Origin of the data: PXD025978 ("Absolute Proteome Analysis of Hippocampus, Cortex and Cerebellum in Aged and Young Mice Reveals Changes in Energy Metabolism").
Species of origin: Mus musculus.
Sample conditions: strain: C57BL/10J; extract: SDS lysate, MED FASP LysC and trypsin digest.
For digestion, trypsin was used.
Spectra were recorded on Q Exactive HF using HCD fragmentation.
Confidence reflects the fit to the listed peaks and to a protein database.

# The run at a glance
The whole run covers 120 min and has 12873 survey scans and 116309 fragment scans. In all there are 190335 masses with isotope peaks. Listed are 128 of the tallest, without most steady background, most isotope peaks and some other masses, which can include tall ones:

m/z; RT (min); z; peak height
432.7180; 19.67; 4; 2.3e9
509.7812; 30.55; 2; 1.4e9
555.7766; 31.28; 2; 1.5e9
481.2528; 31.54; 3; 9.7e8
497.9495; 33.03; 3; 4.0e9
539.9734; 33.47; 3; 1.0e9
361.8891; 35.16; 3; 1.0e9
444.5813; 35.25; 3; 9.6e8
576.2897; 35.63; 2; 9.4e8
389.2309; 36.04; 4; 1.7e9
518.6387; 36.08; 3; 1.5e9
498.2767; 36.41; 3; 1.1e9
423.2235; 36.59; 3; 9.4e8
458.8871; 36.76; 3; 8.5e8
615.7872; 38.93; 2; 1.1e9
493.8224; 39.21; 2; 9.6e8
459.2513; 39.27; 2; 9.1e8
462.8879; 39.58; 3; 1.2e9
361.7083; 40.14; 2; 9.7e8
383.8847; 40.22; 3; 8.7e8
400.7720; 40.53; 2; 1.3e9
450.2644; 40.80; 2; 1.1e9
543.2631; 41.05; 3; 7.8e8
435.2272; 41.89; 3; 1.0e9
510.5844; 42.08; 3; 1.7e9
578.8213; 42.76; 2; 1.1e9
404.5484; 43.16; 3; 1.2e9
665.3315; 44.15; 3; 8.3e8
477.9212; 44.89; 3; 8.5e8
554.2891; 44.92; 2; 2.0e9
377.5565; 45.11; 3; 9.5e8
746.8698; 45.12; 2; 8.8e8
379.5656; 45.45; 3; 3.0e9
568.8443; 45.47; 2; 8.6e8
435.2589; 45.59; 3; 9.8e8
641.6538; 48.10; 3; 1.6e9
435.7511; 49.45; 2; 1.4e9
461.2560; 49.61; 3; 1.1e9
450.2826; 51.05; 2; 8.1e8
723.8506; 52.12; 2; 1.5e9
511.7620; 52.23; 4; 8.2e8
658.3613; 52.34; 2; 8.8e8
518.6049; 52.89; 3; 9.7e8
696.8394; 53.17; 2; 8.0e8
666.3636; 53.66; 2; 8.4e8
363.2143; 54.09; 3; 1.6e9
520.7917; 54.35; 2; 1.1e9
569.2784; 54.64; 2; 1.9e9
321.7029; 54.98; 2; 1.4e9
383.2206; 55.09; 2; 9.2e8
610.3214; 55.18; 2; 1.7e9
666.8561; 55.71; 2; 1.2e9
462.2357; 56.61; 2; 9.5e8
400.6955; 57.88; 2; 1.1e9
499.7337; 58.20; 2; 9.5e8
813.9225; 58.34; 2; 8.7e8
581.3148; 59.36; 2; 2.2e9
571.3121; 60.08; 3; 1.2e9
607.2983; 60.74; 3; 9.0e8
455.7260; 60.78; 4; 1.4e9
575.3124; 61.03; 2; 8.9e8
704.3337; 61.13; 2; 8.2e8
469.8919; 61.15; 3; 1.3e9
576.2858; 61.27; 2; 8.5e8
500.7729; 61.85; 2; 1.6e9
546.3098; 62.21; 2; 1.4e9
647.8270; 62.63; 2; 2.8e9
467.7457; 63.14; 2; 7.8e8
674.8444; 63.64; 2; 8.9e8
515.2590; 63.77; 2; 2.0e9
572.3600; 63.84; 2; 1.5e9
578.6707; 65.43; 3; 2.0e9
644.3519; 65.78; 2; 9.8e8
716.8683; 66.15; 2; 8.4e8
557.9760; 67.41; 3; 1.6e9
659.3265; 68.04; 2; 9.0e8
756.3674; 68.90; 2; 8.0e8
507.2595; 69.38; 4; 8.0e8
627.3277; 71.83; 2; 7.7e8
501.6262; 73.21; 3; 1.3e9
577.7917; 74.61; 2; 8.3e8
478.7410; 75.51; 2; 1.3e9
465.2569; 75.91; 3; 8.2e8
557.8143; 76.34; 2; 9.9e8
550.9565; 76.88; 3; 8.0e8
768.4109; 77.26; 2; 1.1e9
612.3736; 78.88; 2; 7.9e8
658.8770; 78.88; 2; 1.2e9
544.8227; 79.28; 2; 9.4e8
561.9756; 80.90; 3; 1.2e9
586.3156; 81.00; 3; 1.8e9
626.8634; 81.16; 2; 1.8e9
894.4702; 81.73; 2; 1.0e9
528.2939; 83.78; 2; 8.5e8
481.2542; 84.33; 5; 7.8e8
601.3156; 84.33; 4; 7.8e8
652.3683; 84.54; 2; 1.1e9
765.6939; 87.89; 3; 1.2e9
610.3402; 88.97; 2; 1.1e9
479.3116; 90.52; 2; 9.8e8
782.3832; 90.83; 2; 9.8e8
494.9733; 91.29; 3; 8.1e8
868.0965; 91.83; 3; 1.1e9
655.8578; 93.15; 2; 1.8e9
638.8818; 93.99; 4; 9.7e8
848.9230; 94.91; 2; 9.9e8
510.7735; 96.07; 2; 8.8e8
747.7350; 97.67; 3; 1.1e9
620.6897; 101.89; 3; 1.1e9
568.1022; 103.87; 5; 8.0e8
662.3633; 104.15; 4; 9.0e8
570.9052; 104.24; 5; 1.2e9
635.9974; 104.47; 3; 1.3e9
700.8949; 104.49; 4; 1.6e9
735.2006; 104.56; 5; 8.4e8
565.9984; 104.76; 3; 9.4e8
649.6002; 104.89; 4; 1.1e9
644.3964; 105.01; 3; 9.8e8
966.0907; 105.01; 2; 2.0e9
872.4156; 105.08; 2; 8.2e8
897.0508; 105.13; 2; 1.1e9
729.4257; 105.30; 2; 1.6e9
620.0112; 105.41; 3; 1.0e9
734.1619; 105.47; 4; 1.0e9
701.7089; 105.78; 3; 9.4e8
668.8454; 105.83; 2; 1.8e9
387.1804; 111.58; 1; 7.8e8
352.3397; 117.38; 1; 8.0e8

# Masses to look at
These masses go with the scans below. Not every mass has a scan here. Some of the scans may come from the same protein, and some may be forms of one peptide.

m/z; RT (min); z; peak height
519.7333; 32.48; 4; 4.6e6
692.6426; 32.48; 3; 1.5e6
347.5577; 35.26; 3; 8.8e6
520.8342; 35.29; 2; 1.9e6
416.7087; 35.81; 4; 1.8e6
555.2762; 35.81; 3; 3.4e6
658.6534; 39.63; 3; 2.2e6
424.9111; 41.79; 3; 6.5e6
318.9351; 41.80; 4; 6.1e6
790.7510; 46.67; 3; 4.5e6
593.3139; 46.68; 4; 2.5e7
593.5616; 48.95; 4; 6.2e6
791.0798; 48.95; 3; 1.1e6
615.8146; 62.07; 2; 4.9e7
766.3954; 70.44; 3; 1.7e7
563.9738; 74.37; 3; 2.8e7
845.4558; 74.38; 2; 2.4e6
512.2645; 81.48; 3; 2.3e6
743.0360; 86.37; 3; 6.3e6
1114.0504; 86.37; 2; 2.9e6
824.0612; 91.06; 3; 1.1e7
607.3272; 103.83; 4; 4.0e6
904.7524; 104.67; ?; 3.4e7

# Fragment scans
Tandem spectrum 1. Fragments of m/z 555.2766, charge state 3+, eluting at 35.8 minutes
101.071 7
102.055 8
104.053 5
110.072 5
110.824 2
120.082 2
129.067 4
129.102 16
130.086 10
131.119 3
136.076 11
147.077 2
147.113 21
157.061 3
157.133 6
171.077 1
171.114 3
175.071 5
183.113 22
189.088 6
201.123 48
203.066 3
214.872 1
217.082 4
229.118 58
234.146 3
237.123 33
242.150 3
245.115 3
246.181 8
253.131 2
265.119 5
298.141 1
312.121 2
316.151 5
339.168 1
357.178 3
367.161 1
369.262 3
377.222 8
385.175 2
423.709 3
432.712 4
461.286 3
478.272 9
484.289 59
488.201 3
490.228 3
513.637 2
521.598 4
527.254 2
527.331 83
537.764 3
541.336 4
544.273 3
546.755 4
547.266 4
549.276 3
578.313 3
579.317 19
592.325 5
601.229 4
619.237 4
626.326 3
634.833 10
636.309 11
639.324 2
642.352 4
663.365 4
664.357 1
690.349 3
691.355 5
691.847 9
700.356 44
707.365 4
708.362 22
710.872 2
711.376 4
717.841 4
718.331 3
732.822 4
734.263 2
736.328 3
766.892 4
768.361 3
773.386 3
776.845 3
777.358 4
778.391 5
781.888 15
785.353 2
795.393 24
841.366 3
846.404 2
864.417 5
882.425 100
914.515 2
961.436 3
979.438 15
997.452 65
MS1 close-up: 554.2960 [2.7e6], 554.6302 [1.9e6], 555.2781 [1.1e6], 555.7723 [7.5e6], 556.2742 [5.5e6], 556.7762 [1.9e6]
Fragment assignments: {"y1 +K": 147.113, "y2 +S": 234.146, "y6": 707.365, "y10^2": 634.833, "y11^2 +M": 700.356, "y12^2 +Y": 781.888, "b2 +TY": 265.119, "y1-18": 129.102, "y1-17": 130.086, "y6-17": 690.349, "y10-17^2": 626.326, "y11-18^2": 691.355, "y11-17^2": 691.847, "b6-17": 777.358, "a2": 237.123, "precursor-18^3": 549.276, "E immonium": 102.055, "M immonium": 104.053, "Y immonium": 136.076}
Proposed sequence: TYMLREYTSRESK (prob. 99%)
Probable second peptide in the scan: LDSSETTMVK/2 at m/z 555.77, with b2 229.118, y2 246.181, b3 316.151, y3 377.222, y4 478.272, y5 579.317, y6 708.362, y7 795.393, y8 882.425, y9 997.452

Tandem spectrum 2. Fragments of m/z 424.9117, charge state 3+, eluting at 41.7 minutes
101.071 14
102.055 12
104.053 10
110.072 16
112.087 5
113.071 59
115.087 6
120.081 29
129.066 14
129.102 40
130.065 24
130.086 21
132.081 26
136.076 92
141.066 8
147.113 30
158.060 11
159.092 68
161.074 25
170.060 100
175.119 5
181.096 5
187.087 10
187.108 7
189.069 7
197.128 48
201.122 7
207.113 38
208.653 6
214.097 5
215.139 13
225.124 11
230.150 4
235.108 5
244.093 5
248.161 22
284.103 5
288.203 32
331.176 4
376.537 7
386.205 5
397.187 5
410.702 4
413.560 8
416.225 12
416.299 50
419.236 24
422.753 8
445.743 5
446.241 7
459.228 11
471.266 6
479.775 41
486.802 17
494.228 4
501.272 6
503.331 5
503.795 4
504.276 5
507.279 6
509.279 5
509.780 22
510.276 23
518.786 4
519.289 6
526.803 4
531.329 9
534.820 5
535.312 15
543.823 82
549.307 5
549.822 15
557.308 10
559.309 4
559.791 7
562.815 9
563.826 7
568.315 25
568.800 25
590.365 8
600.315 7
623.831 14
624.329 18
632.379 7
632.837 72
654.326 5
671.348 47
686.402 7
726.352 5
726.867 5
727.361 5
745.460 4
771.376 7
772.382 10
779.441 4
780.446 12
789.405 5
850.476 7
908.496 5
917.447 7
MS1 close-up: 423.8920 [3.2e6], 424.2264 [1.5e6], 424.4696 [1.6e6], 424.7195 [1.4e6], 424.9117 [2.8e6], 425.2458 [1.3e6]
Fragment assignments: {"y1 +K": 147.113, "y3 +LR": 416.299, "y3^2": 208.653, "y4 +D": 531.329, "y5 +T": 632.379, "y6 +I": 745.460, "y8^2 +AR": 486.802, "y9^2 +N": 543.823, "y1-18": 129.102, "y1-17": 130.086, "y9-18^2": 534.820, "y9-17^2": 535.312, "b2-17": 284.103, "b5-17": 624.329, "precursor-17^3": 419.236, "R-17 immonium": 112.087, "W immonium": 159.092}
Proposed sequence: WNARITDLRK (prob. 99%)

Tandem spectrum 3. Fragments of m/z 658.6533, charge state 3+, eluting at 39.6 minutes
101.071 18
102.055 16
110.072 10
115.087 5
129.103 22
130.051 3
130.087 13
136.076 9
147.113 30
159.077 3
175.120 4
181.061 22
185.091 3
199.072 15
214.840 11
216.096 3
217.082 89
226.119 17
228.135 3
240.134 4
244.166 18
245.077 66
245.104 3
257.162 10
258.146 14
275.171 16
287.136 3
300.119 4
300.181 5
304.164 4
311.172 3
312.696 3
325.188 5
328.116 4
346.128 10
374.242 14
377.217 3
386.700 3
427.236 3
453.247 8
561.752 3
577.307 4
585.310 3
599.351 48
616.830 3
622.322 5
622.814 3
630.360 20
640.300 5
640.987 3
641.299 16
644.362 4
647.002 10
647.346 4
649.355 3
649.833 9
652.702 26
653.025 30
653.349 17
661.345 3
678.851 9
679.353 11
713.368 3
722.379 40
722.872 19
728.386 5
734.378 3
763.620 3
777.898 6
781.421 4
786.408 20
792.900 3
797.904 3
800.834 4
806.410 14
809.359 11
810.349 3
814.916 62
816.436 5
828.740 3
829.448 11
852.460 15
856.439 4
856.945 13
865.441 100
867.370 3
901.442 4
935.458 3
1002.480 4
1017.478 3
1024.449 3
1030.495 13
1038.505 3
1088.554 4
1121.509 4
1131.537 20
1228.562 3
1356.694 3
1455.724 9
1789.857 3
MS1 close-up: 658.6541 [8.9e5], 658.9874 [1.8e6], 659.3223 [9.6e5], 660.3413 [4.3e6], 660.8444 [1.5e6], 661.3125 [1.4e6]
Fragment assignments: {"y1 +K": 147.113, "y2 +Q": 275.171, "y3 +V": 374.242, "y5 +PQ": 599.351, "y5^2": 300.181, "y6 +E": 728.386, "y7 +T": 829.448, "y10^2 +REE": 622.322, "y11 +L": 1356.694, "y11^2": 678.851, "y12^2 +S": 722.379, "y13^2 +Q": 786.408, "y14^2 +G": 814.916, "y15^2 +T": 865.441, "b2 +DE": 245.077, "b3 +T": 346.128, "y1-18": 129.103, "y1-17": 130.087, "y2-18": 257.162, "y2-17": 258.146, "y12-18^2": 713.368, "y13-17^2": 777.898, "y14-17^2": 806.410, "y15-18^2": 856.439, "b3-18": 328.116, "b11-18": 1228.562, "a2": 217.082, "int TG": 159.077, "int PQ": 226.119, "int QV": 228.135, "int TGQ": 287.136, "int PQV": 325.188, "int PQVQ": 453.247, "Q immonium": 101.071, "E immonium": 102.055, "y11^2 iso1": 679.353}
Proposed sequence: DETGQSLREETEPQVQK (prob. 99%)

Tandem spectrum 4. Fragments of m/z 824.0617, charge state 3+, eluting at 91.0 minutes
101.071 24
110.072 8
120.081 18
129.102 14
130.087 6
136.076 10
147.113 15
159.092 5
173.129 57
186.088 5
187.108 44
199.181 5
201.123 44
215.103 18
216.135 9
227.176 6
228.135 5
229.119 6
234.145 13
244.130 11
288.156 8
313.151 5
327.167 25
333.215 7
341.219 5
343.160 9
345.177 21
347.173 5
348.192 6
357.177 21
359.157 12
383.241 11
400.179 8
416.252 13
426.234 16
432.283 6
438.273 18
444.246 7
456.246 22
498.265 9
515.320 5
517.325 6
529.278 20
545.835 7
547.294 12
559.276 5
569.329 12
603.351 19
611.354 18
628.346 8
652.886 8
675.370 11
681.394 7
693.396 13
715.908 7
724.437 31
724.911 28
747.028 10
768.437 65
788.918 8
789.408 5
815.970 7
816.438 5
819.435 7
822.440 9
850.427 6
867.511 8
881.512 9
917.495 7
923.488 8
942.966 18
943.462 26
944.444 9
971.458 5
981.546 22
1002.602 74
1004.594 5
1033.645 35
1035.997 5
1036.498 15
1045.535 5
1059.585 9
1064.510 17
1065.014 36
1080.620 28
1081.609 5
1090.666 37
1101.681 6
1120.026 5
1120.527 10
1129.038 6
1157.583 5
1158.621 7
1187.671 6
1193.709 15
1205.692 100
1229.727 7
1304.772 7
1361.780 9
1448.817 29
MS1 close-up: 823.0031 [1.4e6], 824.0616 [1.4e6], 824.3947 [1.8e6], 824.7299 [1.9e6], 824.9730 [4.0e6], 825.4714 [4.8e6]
Fragment assignments: {"y1 +K": 147.113, "y2 +S": 234.145, "y3 +V": 333.215, "y4 +V": 432.283, "y7 +GAD": 675.370, "y8 +F": 822.440, "y9 +T": 923.488, "y11 +SF": 1157.583, "y18^2": 942.966, "y19^2 +W": 1035.997, "y20^2 +G": 1064.510, "b2 +DV": 215.103, "b3 +Q": 343.160, "b4 +G": 400.179, "y1-18": 129.102, "y1-17": 130.087, "y2-18": 216.135, "y21-17^2": 1120.026, "a2": 187.108, "Q immonium": 101.071, "F immonium": 120.081, "W immonium": 159.092, "y18^2 iso1": 943.462, "y20^2 iso1": 1065.014, "y21-17^2 iso1": 1120.527}
Proposed sequence: DVQGWGENDRGVSFTFGADVVSK (prob. 99%)
Probable second peptide in the scan: DIQVIVNVPPTVQAR/2 at m/z 824.98, with b2 229.119, b3 357.177, b4 456.246, b5 569.329, y7 768.437, y8 867.511, b8 881.512, y9 981.546, y10 1080.620, y11 1193.709

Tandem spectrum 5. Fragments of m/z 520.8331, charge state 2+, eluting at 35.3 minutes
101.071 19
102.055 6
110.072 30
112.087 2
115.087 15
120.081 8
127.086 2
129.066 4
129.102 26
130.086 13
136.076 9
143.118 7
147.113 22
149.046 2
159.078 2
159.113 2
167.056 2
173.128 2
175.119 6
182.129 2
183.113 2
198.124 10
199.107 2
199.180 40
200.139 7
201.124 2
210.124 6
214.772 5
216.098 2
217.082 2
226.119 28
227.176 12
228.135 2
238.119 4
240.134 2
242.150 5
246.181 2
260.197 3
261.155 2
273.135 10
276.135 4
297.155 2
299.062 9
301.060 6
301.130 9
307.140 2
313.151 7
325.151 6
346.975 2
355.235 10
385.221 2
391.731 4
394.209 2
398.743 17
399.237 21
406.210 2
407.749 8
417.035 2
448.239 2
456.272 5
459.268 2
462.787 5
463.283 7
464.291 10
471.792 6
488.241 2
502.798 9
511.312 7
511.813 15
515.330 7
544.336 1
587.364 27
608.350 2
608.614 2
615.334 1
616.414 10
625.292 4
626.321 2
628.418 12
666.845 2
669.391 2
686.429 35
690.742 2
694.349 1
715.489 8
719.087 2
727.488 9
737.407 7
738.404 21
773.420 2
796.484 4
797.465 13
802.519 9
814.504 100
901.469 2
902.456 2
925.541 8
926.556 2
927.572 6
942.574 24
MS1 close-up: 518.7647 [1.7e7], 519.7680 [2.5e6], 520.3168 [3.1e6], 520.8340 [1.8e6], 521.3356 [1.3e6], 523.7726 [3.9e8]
Fragment assignments: {"y1 +K": 147.113, "y2 +I": 260.197, "y5 +GNR": 587.364, "y6 +V": 686.429, "y7^2 +Q": 407.749, "y8 +I": 927.572, "y8^2": 464.291, "b2 +II": 227.176, "b3 +Q": 355.235, "y1-18": 129.102, "y1-17": 130.086, "y7-17": 797.465, "y7-17^2": 399.237, "a2": 199.180, "Q immonium": 101.071, "R-17 immonium": 112.087}
Proposed sequence: IIQVGNRIK (prob. 99%)

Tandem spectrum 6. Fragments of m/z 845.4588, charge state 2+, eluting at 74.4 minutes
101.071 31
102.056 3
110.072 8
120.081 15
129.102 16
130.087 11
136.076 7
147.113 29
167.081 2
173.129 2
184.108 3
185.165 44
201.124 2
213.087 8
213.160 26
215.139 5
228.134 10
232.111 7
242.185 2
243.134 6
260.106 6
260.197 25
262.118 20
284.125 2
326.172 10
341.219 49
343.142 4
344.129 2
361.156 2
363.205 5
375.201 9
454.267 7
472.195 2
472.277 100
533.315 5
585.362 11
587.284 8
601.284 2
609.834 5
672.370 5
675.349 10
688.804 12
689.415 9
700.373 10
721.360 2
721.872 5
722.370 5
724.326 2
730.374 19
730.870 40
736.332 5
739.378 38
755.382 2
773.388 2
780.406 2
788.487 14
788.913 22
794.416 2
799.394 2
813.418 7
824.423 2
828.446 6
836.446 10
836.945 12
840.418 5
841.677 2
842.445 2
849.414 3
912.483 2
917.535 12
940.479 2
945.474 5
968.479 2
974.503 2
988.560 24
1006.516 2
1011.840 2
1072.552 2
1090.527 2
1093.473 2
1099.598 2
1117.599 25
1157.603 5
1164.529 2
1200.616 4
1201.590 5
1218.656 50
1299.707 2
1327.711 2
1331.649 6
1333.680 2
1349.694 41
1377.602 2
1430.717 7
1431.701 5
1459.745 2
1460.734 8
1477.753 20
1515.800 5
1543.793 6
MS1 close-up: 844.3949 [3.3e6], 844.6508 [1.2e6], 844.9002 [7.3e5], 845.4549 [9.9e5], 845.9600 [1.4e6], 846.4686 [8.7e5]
Fragment assignments: {"y1 +K": 147.113, "y2 +I": 260.197, "y3 +C": 363.205, "y5 +GL": 533.315, "y6 +R": 689.415, "y7 +V": 788.487, "y8 +E": 917.535, "y9 +A": 988.560, "y10 +E": 1117.599, "y11 +T": 1218.656, "y11^2": 609.834, "y12 +M": 1349.694, "y12^2": 675.349, "y13 +Q": 1477.753, "y13^2": 739.378, "y14^2 +V": 788.913, "b2 +IV": 213.160, "b3 +Q": 341.219, "b7": 773.388, "b10 +EVR": 1157.603, "b12 +GL": 1327.711, "b13 +C": 1430.717, "b14 +I": 1543.793, "y1-18": 129.102, "y1-17": 130.087, "y2-18": 242.185, "y10-18": 1099.598, "y13-18": 1459.745, "y13-17": 1460.734, "y13-18^2": 730.374, "y13-17^2": 730.870, "y14-17^2": 780.406, "b7-18": 755.382, "a2": 185.165, "a12": 1299.707, "a14": 1515.800, "precursor-18^2": 836.446, "precursor-17^2": 836.945, "int VQ": 228.134, "int QM-28": 232.111, "int QM": 260.106, "int QMT-18": 343.142, "int QMT": 361.156, "Q immonium": 101.071, "E immonium": 102.056}
Proposed sequence: IVQMTEAEVRGLCIK (prob. 99%)

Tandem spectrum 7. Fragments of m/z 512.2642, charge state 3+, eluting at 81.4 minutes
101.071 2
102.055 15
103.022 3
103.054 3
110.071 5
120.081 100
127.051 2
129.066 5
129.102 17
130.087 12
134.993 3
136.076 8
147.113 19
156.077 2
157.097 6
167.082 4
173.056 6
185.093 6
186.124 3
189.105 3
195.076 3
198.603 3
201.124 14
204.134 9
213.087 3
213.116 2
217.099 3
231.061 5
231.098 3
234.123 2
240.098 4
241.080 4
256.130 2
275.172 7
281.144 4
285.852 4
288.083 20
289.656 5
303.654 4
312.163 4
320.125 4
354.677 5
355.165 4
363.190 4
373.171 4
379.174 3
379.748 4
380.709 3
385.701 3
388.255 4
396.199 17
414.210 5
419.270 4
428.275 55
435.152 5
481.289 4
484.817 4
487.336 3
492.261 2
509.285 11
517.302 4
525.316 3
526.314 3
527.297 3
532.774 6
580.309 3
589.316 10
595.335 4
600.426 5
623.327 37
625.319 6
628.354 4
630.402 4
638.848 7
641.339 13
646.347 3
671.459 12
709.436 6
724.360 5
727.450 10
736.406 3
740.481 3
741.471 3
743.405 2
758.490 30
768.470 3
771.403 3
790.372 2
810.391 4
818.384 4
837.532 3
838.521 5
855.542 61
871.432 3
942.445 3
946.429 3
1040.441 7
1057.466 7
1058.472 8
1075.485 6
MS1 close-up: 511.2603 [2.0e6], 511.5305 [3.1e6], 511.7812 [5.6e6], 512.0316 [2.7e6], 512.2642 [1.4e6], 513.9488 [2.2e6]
Fragment assignments: {"y1 +K": 147.113, "y2 +G": 204.134, "y3 +A": 275.172, "y4 +L": 388.255, "y5 +E": 517.302, "y6 +E": 646.347, "y9^2 +RDF": 532.774, "y10^2 +L": 589.316, "y11^2 +V": 638.848, "y1-18": 129.102, "y1-17": 130.087, "y2-18": 186.124, "y10-18^2": 580.309, "b2-18": 241.080, "b6-18": 724.360, "b7-18": 871.432, "a1": 102.055, "a2": 231.098, "F immonium": 120.081}
Proposed sequence: EEVLRDFEELAGK (prob. 99%)
Probable second peptide in the scan: EQRLNFGDDIPSALRIAK/4 at m/z 511.53, with b3 414.210, y4 487.336, b4 527.297, b5 641.339, y6 671.459, y7 758.490, y8 855.542, b9 1075.485

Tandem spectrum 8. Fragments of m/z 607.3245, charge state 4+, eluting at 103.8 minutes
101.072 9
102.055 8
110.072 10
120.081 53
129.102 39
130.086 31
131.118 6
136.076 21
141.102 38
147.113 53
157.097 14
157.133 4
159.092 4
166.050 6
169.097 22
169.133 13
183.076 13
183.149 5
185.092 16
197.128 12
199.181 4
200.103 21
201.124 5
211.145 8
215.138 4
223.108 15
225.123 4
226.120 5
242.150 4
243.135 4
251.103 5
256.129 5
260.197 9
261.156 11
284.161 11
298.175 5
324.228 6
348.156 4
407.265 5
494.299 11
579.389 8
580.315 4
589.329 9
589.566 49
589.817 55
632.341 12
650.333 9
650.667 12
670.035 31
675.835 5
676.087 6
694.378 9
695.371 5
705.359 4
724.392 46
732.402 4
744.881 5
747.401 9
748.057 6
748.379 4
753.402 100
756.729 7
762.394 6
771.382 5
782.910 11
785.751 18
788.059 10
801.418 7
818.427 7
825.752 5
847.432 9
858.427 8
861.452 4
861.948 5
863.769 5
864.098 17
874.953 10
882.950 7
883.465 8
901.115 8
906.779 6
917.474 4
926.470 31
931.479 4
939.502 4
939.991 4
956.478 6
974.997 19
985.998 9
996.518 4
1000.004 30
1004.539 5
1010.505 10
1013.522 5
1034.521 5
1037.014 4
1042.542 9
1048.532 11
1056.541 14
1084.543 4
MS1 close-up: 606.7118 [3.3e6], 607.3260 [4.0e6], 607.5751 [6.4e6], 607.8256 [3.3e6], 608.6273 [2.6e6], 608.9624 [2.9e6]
Fragment assignments: {"y1 +K": 147.113, "y2 +I": 260.197, "y3 +F": 407.265, "y6 +SAE": 694.378, "y15^3": 589.329, "y16^3 +E": 632.341, "y17^2 +L": 1004.539, "y17^3": 670.035, "y18^3 +Y": 724.392, "y19^3 +S": 753.402, "y20^3 +P": 785.751, "y20^4": 589.566, "b2 +AP": 169.097, "b3 +S": 256.129, "b18^2": 1010.505, "y1-18": 129.102, "y1-17": 130.086, "y14-17^2": 818.427, "y16-17^2": 939.502, "a2": 141.102, "int PSY": 348.156, "E immonium": 102.055, "F immonium": 120.081, "Y immonium": 136.076, "y20^4 iso1": 589.817}
Proposed sequence: APSYLEISSMRRILDSAEFIK (prob. 90%)

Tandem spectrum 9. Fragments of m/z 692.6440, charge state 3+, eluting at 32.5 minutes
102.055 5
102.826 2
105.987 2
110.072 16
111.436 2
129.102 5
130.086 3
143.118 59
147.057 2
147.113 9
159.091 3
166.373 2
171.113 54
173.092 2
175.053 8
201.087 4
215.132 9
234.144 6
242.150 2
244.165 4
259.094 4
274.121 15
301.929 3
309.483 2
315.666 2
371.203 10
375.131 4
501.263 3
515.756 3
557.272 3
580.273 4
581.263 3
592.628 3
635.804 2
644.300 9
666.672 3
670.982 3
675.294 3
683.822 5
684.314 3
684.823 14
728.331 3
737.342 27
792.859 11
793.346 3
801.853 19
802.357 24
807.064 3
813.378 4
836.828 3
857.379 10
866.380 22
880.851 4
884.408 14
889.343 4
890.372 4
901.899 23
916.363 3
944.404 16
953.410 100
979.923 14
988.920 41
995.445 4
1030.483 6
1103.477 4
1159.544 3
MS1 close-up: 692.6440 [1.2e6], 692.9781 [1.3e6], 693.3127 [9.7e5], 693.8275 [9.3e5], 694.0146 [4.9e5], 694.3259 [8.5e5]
Fragment assignments: {"y1 +K": 147.113, "y2 +S": 234.144, "y3 +H": 371.203, "y5 +GE": 557.272, "y9": 1030.483, "y9^2": 515.756, "y10 +E": 1159.544, "y10^2": 580.273, "y11^2 +Q": 644.300, "y12^2 +W": 737.342, "y13^2 +E": 801.853, "y14^2 +E": 866.380, "y15^2 +A": 901.899, "y16^2 +C": 953.410, "y17^2 +A": 988.920, "b2 +VA": 171.113, "b3 +C": 274.121, "y1-18": 129.102, "y1-17": 130.086, "y12-18^2": 728.331, "y13-18^2": 792.859, "y13-17^2": 793.346, "y14-18^2": 857.379, "y16-18^2": 944.404, "y17-18^2": 979.923, "a2": 143.118, "int AC-28": 147.057, "int AE-28": 173.092, "int AC": 175.053, "int AE": 201.087, "int EE": 259.094, "int ACAE": 375.131, "E immonium": 102.055, "H immonium": 110.072, "W immonium": 159.091, "y13^2 iso1": 802.357}
Proposed sequence: VACAEEWQESRTEGEHSK (prob. 99%)

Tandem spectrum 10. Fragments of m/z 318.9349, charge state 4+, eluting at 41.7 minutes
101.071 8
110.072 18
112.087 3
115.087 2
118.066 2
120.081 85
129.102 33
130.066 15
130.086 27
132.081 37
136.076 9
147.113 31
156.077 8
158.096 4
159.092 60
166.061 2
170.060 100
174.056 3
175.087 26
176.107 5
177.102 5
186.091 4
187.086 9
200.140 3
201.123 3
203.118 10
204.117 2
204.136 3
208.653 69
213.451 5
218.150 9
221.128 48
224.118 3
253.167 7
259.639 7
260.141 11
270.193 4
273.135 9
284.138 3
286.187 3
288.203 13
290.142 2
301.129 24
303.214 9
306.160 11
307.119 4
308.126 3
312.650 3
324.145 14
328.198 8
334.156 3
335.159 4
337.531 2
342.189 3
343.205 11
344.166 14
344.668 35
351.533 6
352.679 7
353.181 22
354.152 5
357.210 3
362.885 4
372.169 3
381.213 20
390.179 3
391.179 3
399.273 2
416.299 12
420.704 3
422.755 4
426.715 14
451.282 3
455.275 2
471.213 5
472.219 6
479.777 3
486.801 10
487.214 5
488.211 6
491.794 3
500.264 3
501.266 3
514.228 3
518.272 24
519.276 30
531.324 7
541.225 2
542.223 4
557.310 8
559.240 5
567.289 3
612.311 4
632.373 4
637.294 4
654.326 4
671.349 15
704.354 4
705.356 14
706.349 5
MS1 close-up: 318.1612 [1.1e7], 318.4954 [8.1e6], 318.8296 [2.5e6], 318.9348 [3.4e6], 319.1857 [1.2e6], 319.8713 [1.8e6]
The same neutral mass as scan 2, at another charge and at about the same time. Shared peaks include scan 2's y1, y3, y3^2, y4, y5 and y8^2.
Fragment assignments: {"y1 +K": 147.113, "y2 +R": 303.214, "y3 +L": 416.299, "y3^2": 208.653, "y4 +D": 531.324, "y5 +T": 632.373, "y7^2 +RI": 451.282, "y8^2 +A": 486.801, "y9^3 +N": 362.885, "b2 +WN": 301.129, "b3 +A": 372.169, "y1-18": 129.102, "y1-17": 130.086, "y2-17": 286.187, "y3-17": 399.273, "y3-17^2": 200.140, "b3-18": 354.152, "b7-17^2": 420.704, "a2": 273.135, "int NAR": 342.189, "int NARI": 455.275, "R-17 immonium": 112.087, "W immonium": 159.092}
Proposed sequence: WNARITDLRK (prob. 99%)

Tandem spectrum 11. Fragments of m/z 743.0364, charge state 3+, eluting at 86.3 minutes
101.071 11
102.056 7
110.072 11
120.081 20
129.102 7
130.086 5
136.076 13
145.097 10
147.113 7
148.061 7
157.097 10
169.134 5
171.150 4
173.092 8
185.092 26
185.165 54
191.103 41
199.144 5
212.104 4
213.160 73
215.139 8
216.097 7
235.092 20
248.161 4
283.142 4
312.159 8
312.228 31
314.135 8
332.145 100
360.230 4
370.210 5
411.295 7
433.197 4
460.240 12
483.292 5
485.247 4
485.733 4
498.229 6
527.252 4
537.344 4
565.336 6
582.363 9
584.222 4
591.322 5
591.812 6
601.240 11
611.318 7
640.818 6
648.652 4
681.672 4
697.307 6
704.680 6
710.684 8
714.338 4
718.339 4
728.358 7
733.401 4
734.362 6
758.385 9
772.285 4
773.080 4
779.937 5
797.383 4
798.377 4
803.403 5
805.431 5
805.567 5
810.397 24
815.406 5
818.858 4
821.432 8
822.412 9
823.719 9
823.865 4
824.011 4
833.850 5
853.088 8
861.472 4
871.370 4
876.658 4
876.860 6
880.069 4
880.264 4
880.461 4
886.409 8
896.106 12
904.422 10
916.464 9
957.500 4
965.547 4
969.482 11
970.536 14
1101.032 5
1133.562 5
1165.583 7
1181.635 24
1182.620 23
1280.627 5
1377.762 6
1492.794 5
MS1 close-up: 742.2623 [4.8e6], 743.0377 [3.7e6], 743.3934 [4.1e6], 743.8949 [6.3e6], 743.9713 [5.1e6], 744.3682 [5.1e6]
Fragment assignments: {"y1 +E": 148.061, "y2 +S": 235.092, "y3 +P": 332.145, "y4 +T": 433.197, "b2 +LV": 213.160, "b3 +F": 360.230, "b8": 970.536, "b10 +PN": 1181.635, "b10^2": 591.322, "b12 +PV": 1377.762, "b13 +D": 1492.794, "y3-18": 314.135, "a2": 185.165, "int PVD": 312.159, "int PERID": 611.318, "Q immonium": 101.071, "E immonium": 102.056, "F immonium": 120.081}
Proposed sequence: LVFPERIDPNPVDSQSTPSE (prob. 99%)

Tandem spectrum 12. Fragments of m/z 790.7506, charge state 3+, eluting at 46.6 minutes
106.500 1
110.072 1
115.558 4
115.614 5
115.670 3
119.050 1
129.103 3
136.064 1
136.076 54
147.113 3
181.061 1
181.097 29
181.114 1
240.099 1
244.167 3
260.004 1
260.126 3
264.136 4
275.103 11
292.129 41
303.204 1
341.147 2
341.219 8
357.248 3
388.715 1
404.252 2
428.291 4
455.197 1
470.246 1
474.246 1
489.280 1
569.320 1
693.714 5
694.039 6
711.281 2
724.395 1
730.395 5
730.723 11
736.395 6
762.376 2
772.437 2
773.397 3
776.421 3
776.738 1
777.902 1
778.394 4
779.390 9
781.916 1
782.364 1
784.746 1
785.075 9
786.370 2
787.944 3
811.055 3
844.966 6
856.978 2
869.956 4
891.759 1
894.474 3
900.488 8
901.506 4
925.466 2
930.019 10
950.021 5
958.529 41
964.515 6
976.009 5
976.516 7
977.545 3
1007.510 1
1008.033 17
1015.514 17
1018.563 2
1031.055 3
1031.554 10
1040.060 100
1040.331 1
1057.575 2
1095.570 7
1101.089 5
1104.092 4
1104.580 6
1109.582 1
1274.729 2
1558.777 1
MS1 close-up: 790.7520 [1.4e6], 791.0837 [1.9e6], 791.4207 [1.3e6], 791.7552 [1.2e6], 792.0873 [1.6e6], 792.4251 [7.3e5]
Fragment assignments: {"y1 +K": 147.113, "y2 +P": 244.167, "y3 +P": 341.219, "y9": 977.545, "y9^2": 489.280, "y12 +PVT": 1274.729, "y15^2 +SGR": 787.944, "y16^2 +N": 844.966, "y17^2 +L": 901.506, "y18^2 +G": 930.019, "y19^2 +G": 958.529, "y20^2 +Y": 1040.060, "y20^3": 693.714, "y21^2 +Q": 1104.092, "y21^3": 736.395, "b2 +YQ": 292.129, "b3 +Y": 455.197, "b19^2": 1015.514, "y1-18": 129.103, "y19-17^2": 950.021, "y20-18^2": 1031.055, "y20-17^2": 1031.554, "y21-17^2": 1095.570, "b2-17": 275.103, "a2": 264.136, "precursor-18^3": 784.746, "precursor-17^3": 785.075, "Y immonium": 136.076}
Proposed sequence: YQYGGLNSGRPVTPPRTANPPK (prob. 98%)

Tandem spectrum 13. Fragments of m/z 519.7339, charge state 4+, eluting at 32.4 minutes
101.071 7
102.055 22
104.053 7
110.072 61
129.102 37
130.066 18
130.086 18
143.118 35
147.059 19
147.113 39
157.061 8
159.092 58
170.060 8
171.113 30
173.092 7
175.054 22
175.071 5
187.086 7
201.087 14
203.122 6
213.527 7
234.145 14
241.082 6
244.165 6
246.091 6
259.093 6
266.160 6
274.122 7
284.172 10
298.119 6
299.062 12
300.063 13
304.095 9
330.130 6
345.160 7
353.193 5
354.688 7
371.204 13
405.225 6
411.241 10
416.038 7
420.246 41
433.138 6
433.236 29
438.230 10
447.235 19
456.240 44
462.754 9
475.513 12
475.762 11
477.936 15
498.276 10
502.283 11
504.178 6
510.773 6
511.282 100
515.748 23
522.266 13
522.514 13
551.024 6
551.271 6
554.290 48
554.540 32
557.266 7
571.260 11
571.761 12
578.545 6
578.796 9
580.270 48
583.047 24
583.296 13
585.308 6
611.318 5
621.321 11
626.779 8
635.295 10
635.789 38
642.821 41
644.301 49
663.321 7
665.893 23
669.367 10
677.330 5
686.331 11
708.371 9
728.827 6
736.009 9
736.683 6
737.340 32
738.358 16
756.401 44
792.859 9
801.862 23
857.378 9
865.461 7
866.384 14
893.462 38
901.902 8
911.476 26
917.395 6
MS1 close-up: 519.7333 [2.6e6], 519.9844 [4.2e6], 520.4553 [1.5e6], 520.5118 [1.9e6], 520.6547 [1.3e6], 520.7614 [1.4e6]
The same neutral mass as scan 9, at another charge and at about the same time. Shared peaks include that scan's y5, y9^2, y10^2, y11^2, y12^2, y13^2, y14^2 and y15^2.
Fragment assignments: {"y1 +K": 147.113, "y2 +S": 234.145, "y3 +H": 371.204, "y5 +GE": 557.266, "y9^2": 515.748, "y10^2 +E": 580.270, "y11^2 +Q": 644.301, "y12^2 +W": 737.340, "y13^2 +E": 801.862, "y14^2 +E": 866.384, "y15^2 +A": 901.902, "b2 +VA": 171.113, "b3 +C": 274.122, "b4 +A": 345.160, "y1-18": 129.102, "y1-17": 130.086, "y3-18": 353.193, "y10-18^2": 571.260, "y10-17^2": 571.761, "y11-18^2": 635.295, "y11-17^2": 635.789, "y12-17^2": 728.827, "y13-18^2": 792.859, "y14-18^2": 857.378, "a2": 143.118, "int ACA": 246.091, "int CAE": 304.095, "int AEE": 330.130, "int CAEE": 433.138, "Q immonium": 101.071, "E immonium": 102.055, "H immonium": 110.072, "W immonium": 159.092}
Proposed sequence: VACAEEWQESRTEGEHSK (prob. 99%)

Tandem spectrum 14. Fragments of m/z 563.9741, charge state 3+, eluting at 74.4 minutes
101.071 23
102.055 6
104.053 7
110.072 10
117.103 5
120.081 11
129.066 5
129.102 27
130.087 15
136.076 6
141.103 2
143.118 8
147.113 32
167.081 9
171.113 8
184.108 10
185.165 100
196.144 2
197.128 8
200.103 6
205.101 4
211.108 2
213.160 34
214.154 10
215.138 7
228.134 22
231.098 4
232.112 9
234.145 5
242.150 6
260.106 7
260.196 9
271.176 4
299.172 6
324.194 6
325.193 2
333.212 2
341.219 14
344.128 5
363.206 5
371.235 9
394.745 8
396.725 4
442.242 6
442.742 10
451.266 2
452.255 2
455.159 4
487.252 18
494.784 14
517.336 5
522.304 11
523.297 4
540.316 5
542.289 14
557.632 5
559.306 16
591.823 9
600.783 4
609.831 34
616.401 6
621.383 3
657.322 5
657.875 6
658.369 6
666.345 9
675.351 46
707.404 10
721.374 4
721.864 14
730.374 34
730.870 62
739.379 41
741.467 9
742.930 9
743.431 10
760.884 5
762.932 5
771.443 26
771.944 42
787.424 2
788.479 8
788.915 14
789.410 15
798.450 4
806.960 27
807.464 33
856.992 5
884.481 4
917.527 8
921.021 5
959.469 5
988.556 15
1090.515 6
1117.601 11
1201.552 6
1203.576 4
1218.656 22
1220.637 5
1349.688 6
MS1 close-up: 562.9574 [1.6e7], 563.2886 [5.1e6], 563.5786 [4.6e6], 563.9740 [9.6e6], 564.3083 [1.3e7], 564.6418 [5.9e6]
The same neutral mass as scan 6, in a different charge state and at about the same time. Shared peaks include that scan's y9, y10, y11, y11^2, y12, y12^2, y13^2 and y14^2.
Fragment assignments: {"y1 +K": 147.113, "y2 +I": 260.196, "y3 +C": 363.206, "y7": 788.479, "y7^2": 394.745, "y8 +E": 917.527, "y9 +A": 988.556, "y9^2": 494.784, "y10 +E": 1117.601, "y10^2": 559.306, "y11 +T": 1218.656, "y11^2": 609.831, "y12 +M": 1349.688, "y12^2": 675.351, "y13^2 +Q": 739.379, "y14^2 +V": 788.915, "b2 +IV": 213.160, "b3 +Q": 341.219, "y1-18": 129.102, "y1-17": 130.087, "y7-17": 771.443, "y12-18^2": 666.345, "y13-18^2": 730.374, "y13-17^2": 730.870, "b3-17": 324.194, "a2": 185.165, "int GL-28": 143.118, "int GL": 171.113, "int VQ": 228.134, "int TE": 231.098, "int QM-28": 232.112, "int QM": 260.106, "int EVRG": 442.242, "Q immonium": 101.071, "E immonium": 102.055, "M immonium": 104.053, "y14^2 iso1": 789.410}
Proposed sequence: IVQMTEAEVRGLCIK (prob. 99%)

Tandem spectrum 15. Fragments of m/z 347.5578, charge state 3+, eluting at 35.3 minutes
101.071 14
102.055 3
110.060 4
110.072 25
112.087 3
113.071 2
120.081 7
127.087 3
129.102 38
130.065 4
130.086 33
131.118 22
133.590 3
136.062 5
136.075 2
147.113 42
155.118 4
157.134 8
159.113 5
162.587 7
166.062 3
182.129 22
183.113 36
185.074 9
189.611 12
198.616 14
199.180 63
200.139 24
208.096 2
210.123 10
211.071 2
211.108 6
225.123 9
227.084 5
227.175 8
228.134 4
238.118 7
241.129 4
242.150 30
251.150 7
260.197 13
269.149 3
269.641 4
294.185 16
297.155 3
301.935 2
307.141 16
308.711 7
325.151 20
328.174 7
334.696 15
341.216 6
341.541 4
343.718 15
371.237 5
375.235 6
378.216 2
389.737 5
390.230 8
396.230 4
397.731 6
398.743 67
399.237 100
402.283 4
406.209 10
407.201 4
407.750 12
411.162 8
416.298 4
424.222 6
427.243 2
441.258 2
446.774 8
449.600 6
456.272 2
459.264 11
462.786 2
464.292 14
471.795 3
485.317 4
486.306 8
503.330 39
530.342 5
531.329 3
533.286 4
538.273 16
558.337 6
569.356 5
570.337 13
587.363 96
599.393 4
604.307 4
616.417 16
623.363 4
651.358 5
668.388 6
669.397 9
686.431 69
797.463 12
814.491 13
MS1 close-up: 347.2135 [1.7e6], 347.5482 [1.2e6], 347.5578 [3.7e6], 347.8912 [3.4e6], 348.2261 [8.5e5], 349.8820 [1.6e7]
The same neutral mass as scan 5, in a different charge state and at about the same time. Recurring here: that scan's b2, y1, y2, y5, y6, y7^2 and y8^2.
Fragment assignments: {"y1 +K": 147.113, "y2 +I": 260.197, "y3 +R": 416.298, "y4 +N": 530.342, "y5 +G": 587.363, "y5^2": 294.185, "y6 +V": 686.431, "y6^2": 343.718, "y7 +Q": 814.491, "y7^2": 407.750, "y8^2 +I": 464.292, "b2 +II": 227.175, "y1-18": 129.102, "y1-17": 130.086, "y3-17^2": 200.139, "y5-17": 570.337, "y7-17": 797.463, "y7-17^2": 399.237, "a2": 199.180, "int QV": 228.134, "int IQ": 242.150, "int GNR": 328.174, "int IQV": 341.216, "int VGNR": 427.243, "int GNRI": 441.258, "Q immonium": 101.071, "R-17 immonium": 112.087}
Proposed sequence: IIQVGNRIK (prob. 99%)

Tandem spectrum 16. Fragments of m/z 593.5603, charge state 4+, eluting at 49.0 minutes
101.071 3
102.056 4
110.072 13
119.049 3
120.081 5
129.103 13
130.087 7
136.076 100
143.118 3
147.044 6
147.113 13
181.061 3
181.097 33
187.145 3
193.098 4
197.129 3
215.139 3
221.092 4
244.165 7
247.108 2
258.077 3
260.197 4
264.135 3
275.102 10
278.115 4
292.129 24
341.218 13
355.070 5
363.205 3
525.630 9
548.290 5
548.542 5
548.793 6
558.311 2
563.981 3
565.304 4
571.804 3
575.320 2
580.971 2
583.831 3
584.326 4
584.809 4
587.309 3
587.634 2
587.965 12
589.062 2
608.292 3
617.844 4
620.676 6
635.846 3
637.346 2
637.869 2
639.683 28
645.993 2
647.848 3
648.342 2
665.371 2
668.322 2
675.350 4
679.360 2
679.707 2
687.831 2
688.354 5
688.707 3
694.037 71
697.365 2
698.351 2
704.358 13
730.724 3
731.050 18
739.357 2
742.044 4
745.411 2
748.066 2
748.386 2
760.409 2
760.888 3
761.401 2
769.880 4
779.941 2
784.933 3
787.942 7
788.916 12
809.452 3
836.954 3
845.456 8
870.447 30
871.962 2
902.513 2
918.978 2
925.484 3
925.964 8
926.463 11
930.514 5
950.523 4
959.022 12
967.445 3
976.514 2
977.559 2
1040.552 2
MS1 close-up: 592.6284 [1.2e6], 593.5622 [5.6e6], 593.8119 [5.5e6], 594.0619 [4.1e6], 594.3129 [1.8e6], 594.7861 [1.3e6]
Compared with scan 12, the neutral mass is about 0.98 Da heavier. Shared peaks include scan 12's b2, y1, y2, y3, y9 and y15^2. Shifted by that mass, divided by the ion's charge: scan 12's y16^2 to 845.456, y18^2 to 930.514, y19^2 to 959.022, y20^2 to 1040.552, y20^3 to 694.037.
Fragment assignments: {"y1 +K": 147.113, "y2 +P": 244.165, "y3 +P": 341.218, "y9": 977.559, "y12^2 +PVT": 637.869, "y15^2 +SGR": 787.942, "y15^3": 525.630, "y16^2 +N(+0.98)": 845.456, "y16^3": 563.981, "y18^2 +GL": 930.514, "y18^3": 620.676, "y19^2 +G": 959.022, "y19^3": 639.683, "y20^2 +Y": 1040.552, "y20^3": 694.037, "b2 +YQ": 292.129, "y1-18": 129.103, "y1-17": 130.087, "y16-17^2": 836.954, "b2-17": 275.102, "a2": 264.135, "precursor-18^4": 589.062, "int YG-28": 193.098, "int PV": 197.129, "int YG": 221.092, "int YGG": 278.115, "int PPRTAN": 637.346, "Q immonium": 101.071, "Y immonium": 136.076}
Proposed sequence: YQYGGLN(+0.98)SGRPVTPPRTANPPK (prob. 90%)

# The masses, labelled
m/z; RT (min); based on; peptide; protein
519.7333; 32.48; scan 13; VACAEEWQESRTEGEHSK; Tiprl
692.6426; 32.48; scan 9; VACAEEWQESRTEGEHSK; Tiprl
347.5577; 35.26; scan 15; IIQVGNRIK; Gtf2i
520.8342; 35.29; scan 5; IIQVGNRIK; Gtf2i
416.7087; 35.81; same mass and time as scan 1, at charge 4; TYMLREYTSRESK; Tiprl
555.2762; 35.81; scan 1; TYMLREYTSRESK; Tiprl
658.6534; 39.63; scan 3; DETGQSLREETEPQVQK; Thumpd3
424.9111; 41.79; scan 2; WNARITDLRK; Gtf2i
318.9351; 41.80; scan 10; WNARITDLRK; Gtf2i
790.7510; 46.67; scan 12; YQYGGLNSGRPVTPPRTANPPK; Ppp1cb
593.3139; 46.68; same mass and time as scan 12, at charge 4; YQYGGLNSGRPVTPPRTANPPK; Ppp1cb
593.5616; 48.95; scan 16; YQYGGLN(+0.98)SGRPVTPPRTANPPK; Ppp1cb
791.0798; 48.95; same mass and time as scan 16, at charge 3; YQYGGLN(+0.98)SGRPVTPPRTANPPK; Ppp1cb
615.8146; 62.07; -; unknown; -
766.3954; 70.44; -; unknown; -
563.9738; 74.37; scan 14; IVQMTEAEVRGLCIK; Ppp1cb
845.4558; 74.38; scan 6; IVQMTEAEVRGLCIK; Ppp1cb
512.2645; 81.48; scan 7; EEVLRDFEELAGK; Thumpd3
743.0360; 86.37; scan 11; LVFPERIDPNPVDSQSTPSE; Tiprl
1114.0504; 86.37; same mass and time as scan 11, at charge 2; LVFPERIDPNPVDSQSTPSE; Tiprl
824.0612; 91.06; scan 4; DVQGWGENDRGVSFTFGADVVSK; Ppp1cb
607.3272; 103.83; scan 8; APSYLEISSMRRILDSAEFIK; Gtf2i
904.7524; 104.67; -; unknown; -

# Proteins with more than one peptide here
- Scans 1, 9, 11 and 13: 3 peptides of TIP41-like protein (Tiprl, Q8BH58). These scans cover residues 85-102, 208-220 and 252-271 of its 271 residues.
- Scans 2, 5, 8, 10 and 15: 3 peptides of General transcription factor II-I (Gtf2i, Q9ESZ8). These scans cover residues 354-363, 527-535 and 917-937 of its 998 residues.
- Scans 3 and 7: 2 peptides of tRNA (guanine(6)-N(2))-methyltransferase THUMP3 (Thumpd3, P97770). These scans cover residues 113-125 and 212-228 of its 505 residues.
- Scans 4, 6, 12, 14 and 16: 3 peptides of Serine/threonine-protein phosphatase PP1-beta catalytic subunit (Ppp1cb, P62141). These scans cover residues 26-40, 211-233 and 304-325 of its 327 residues.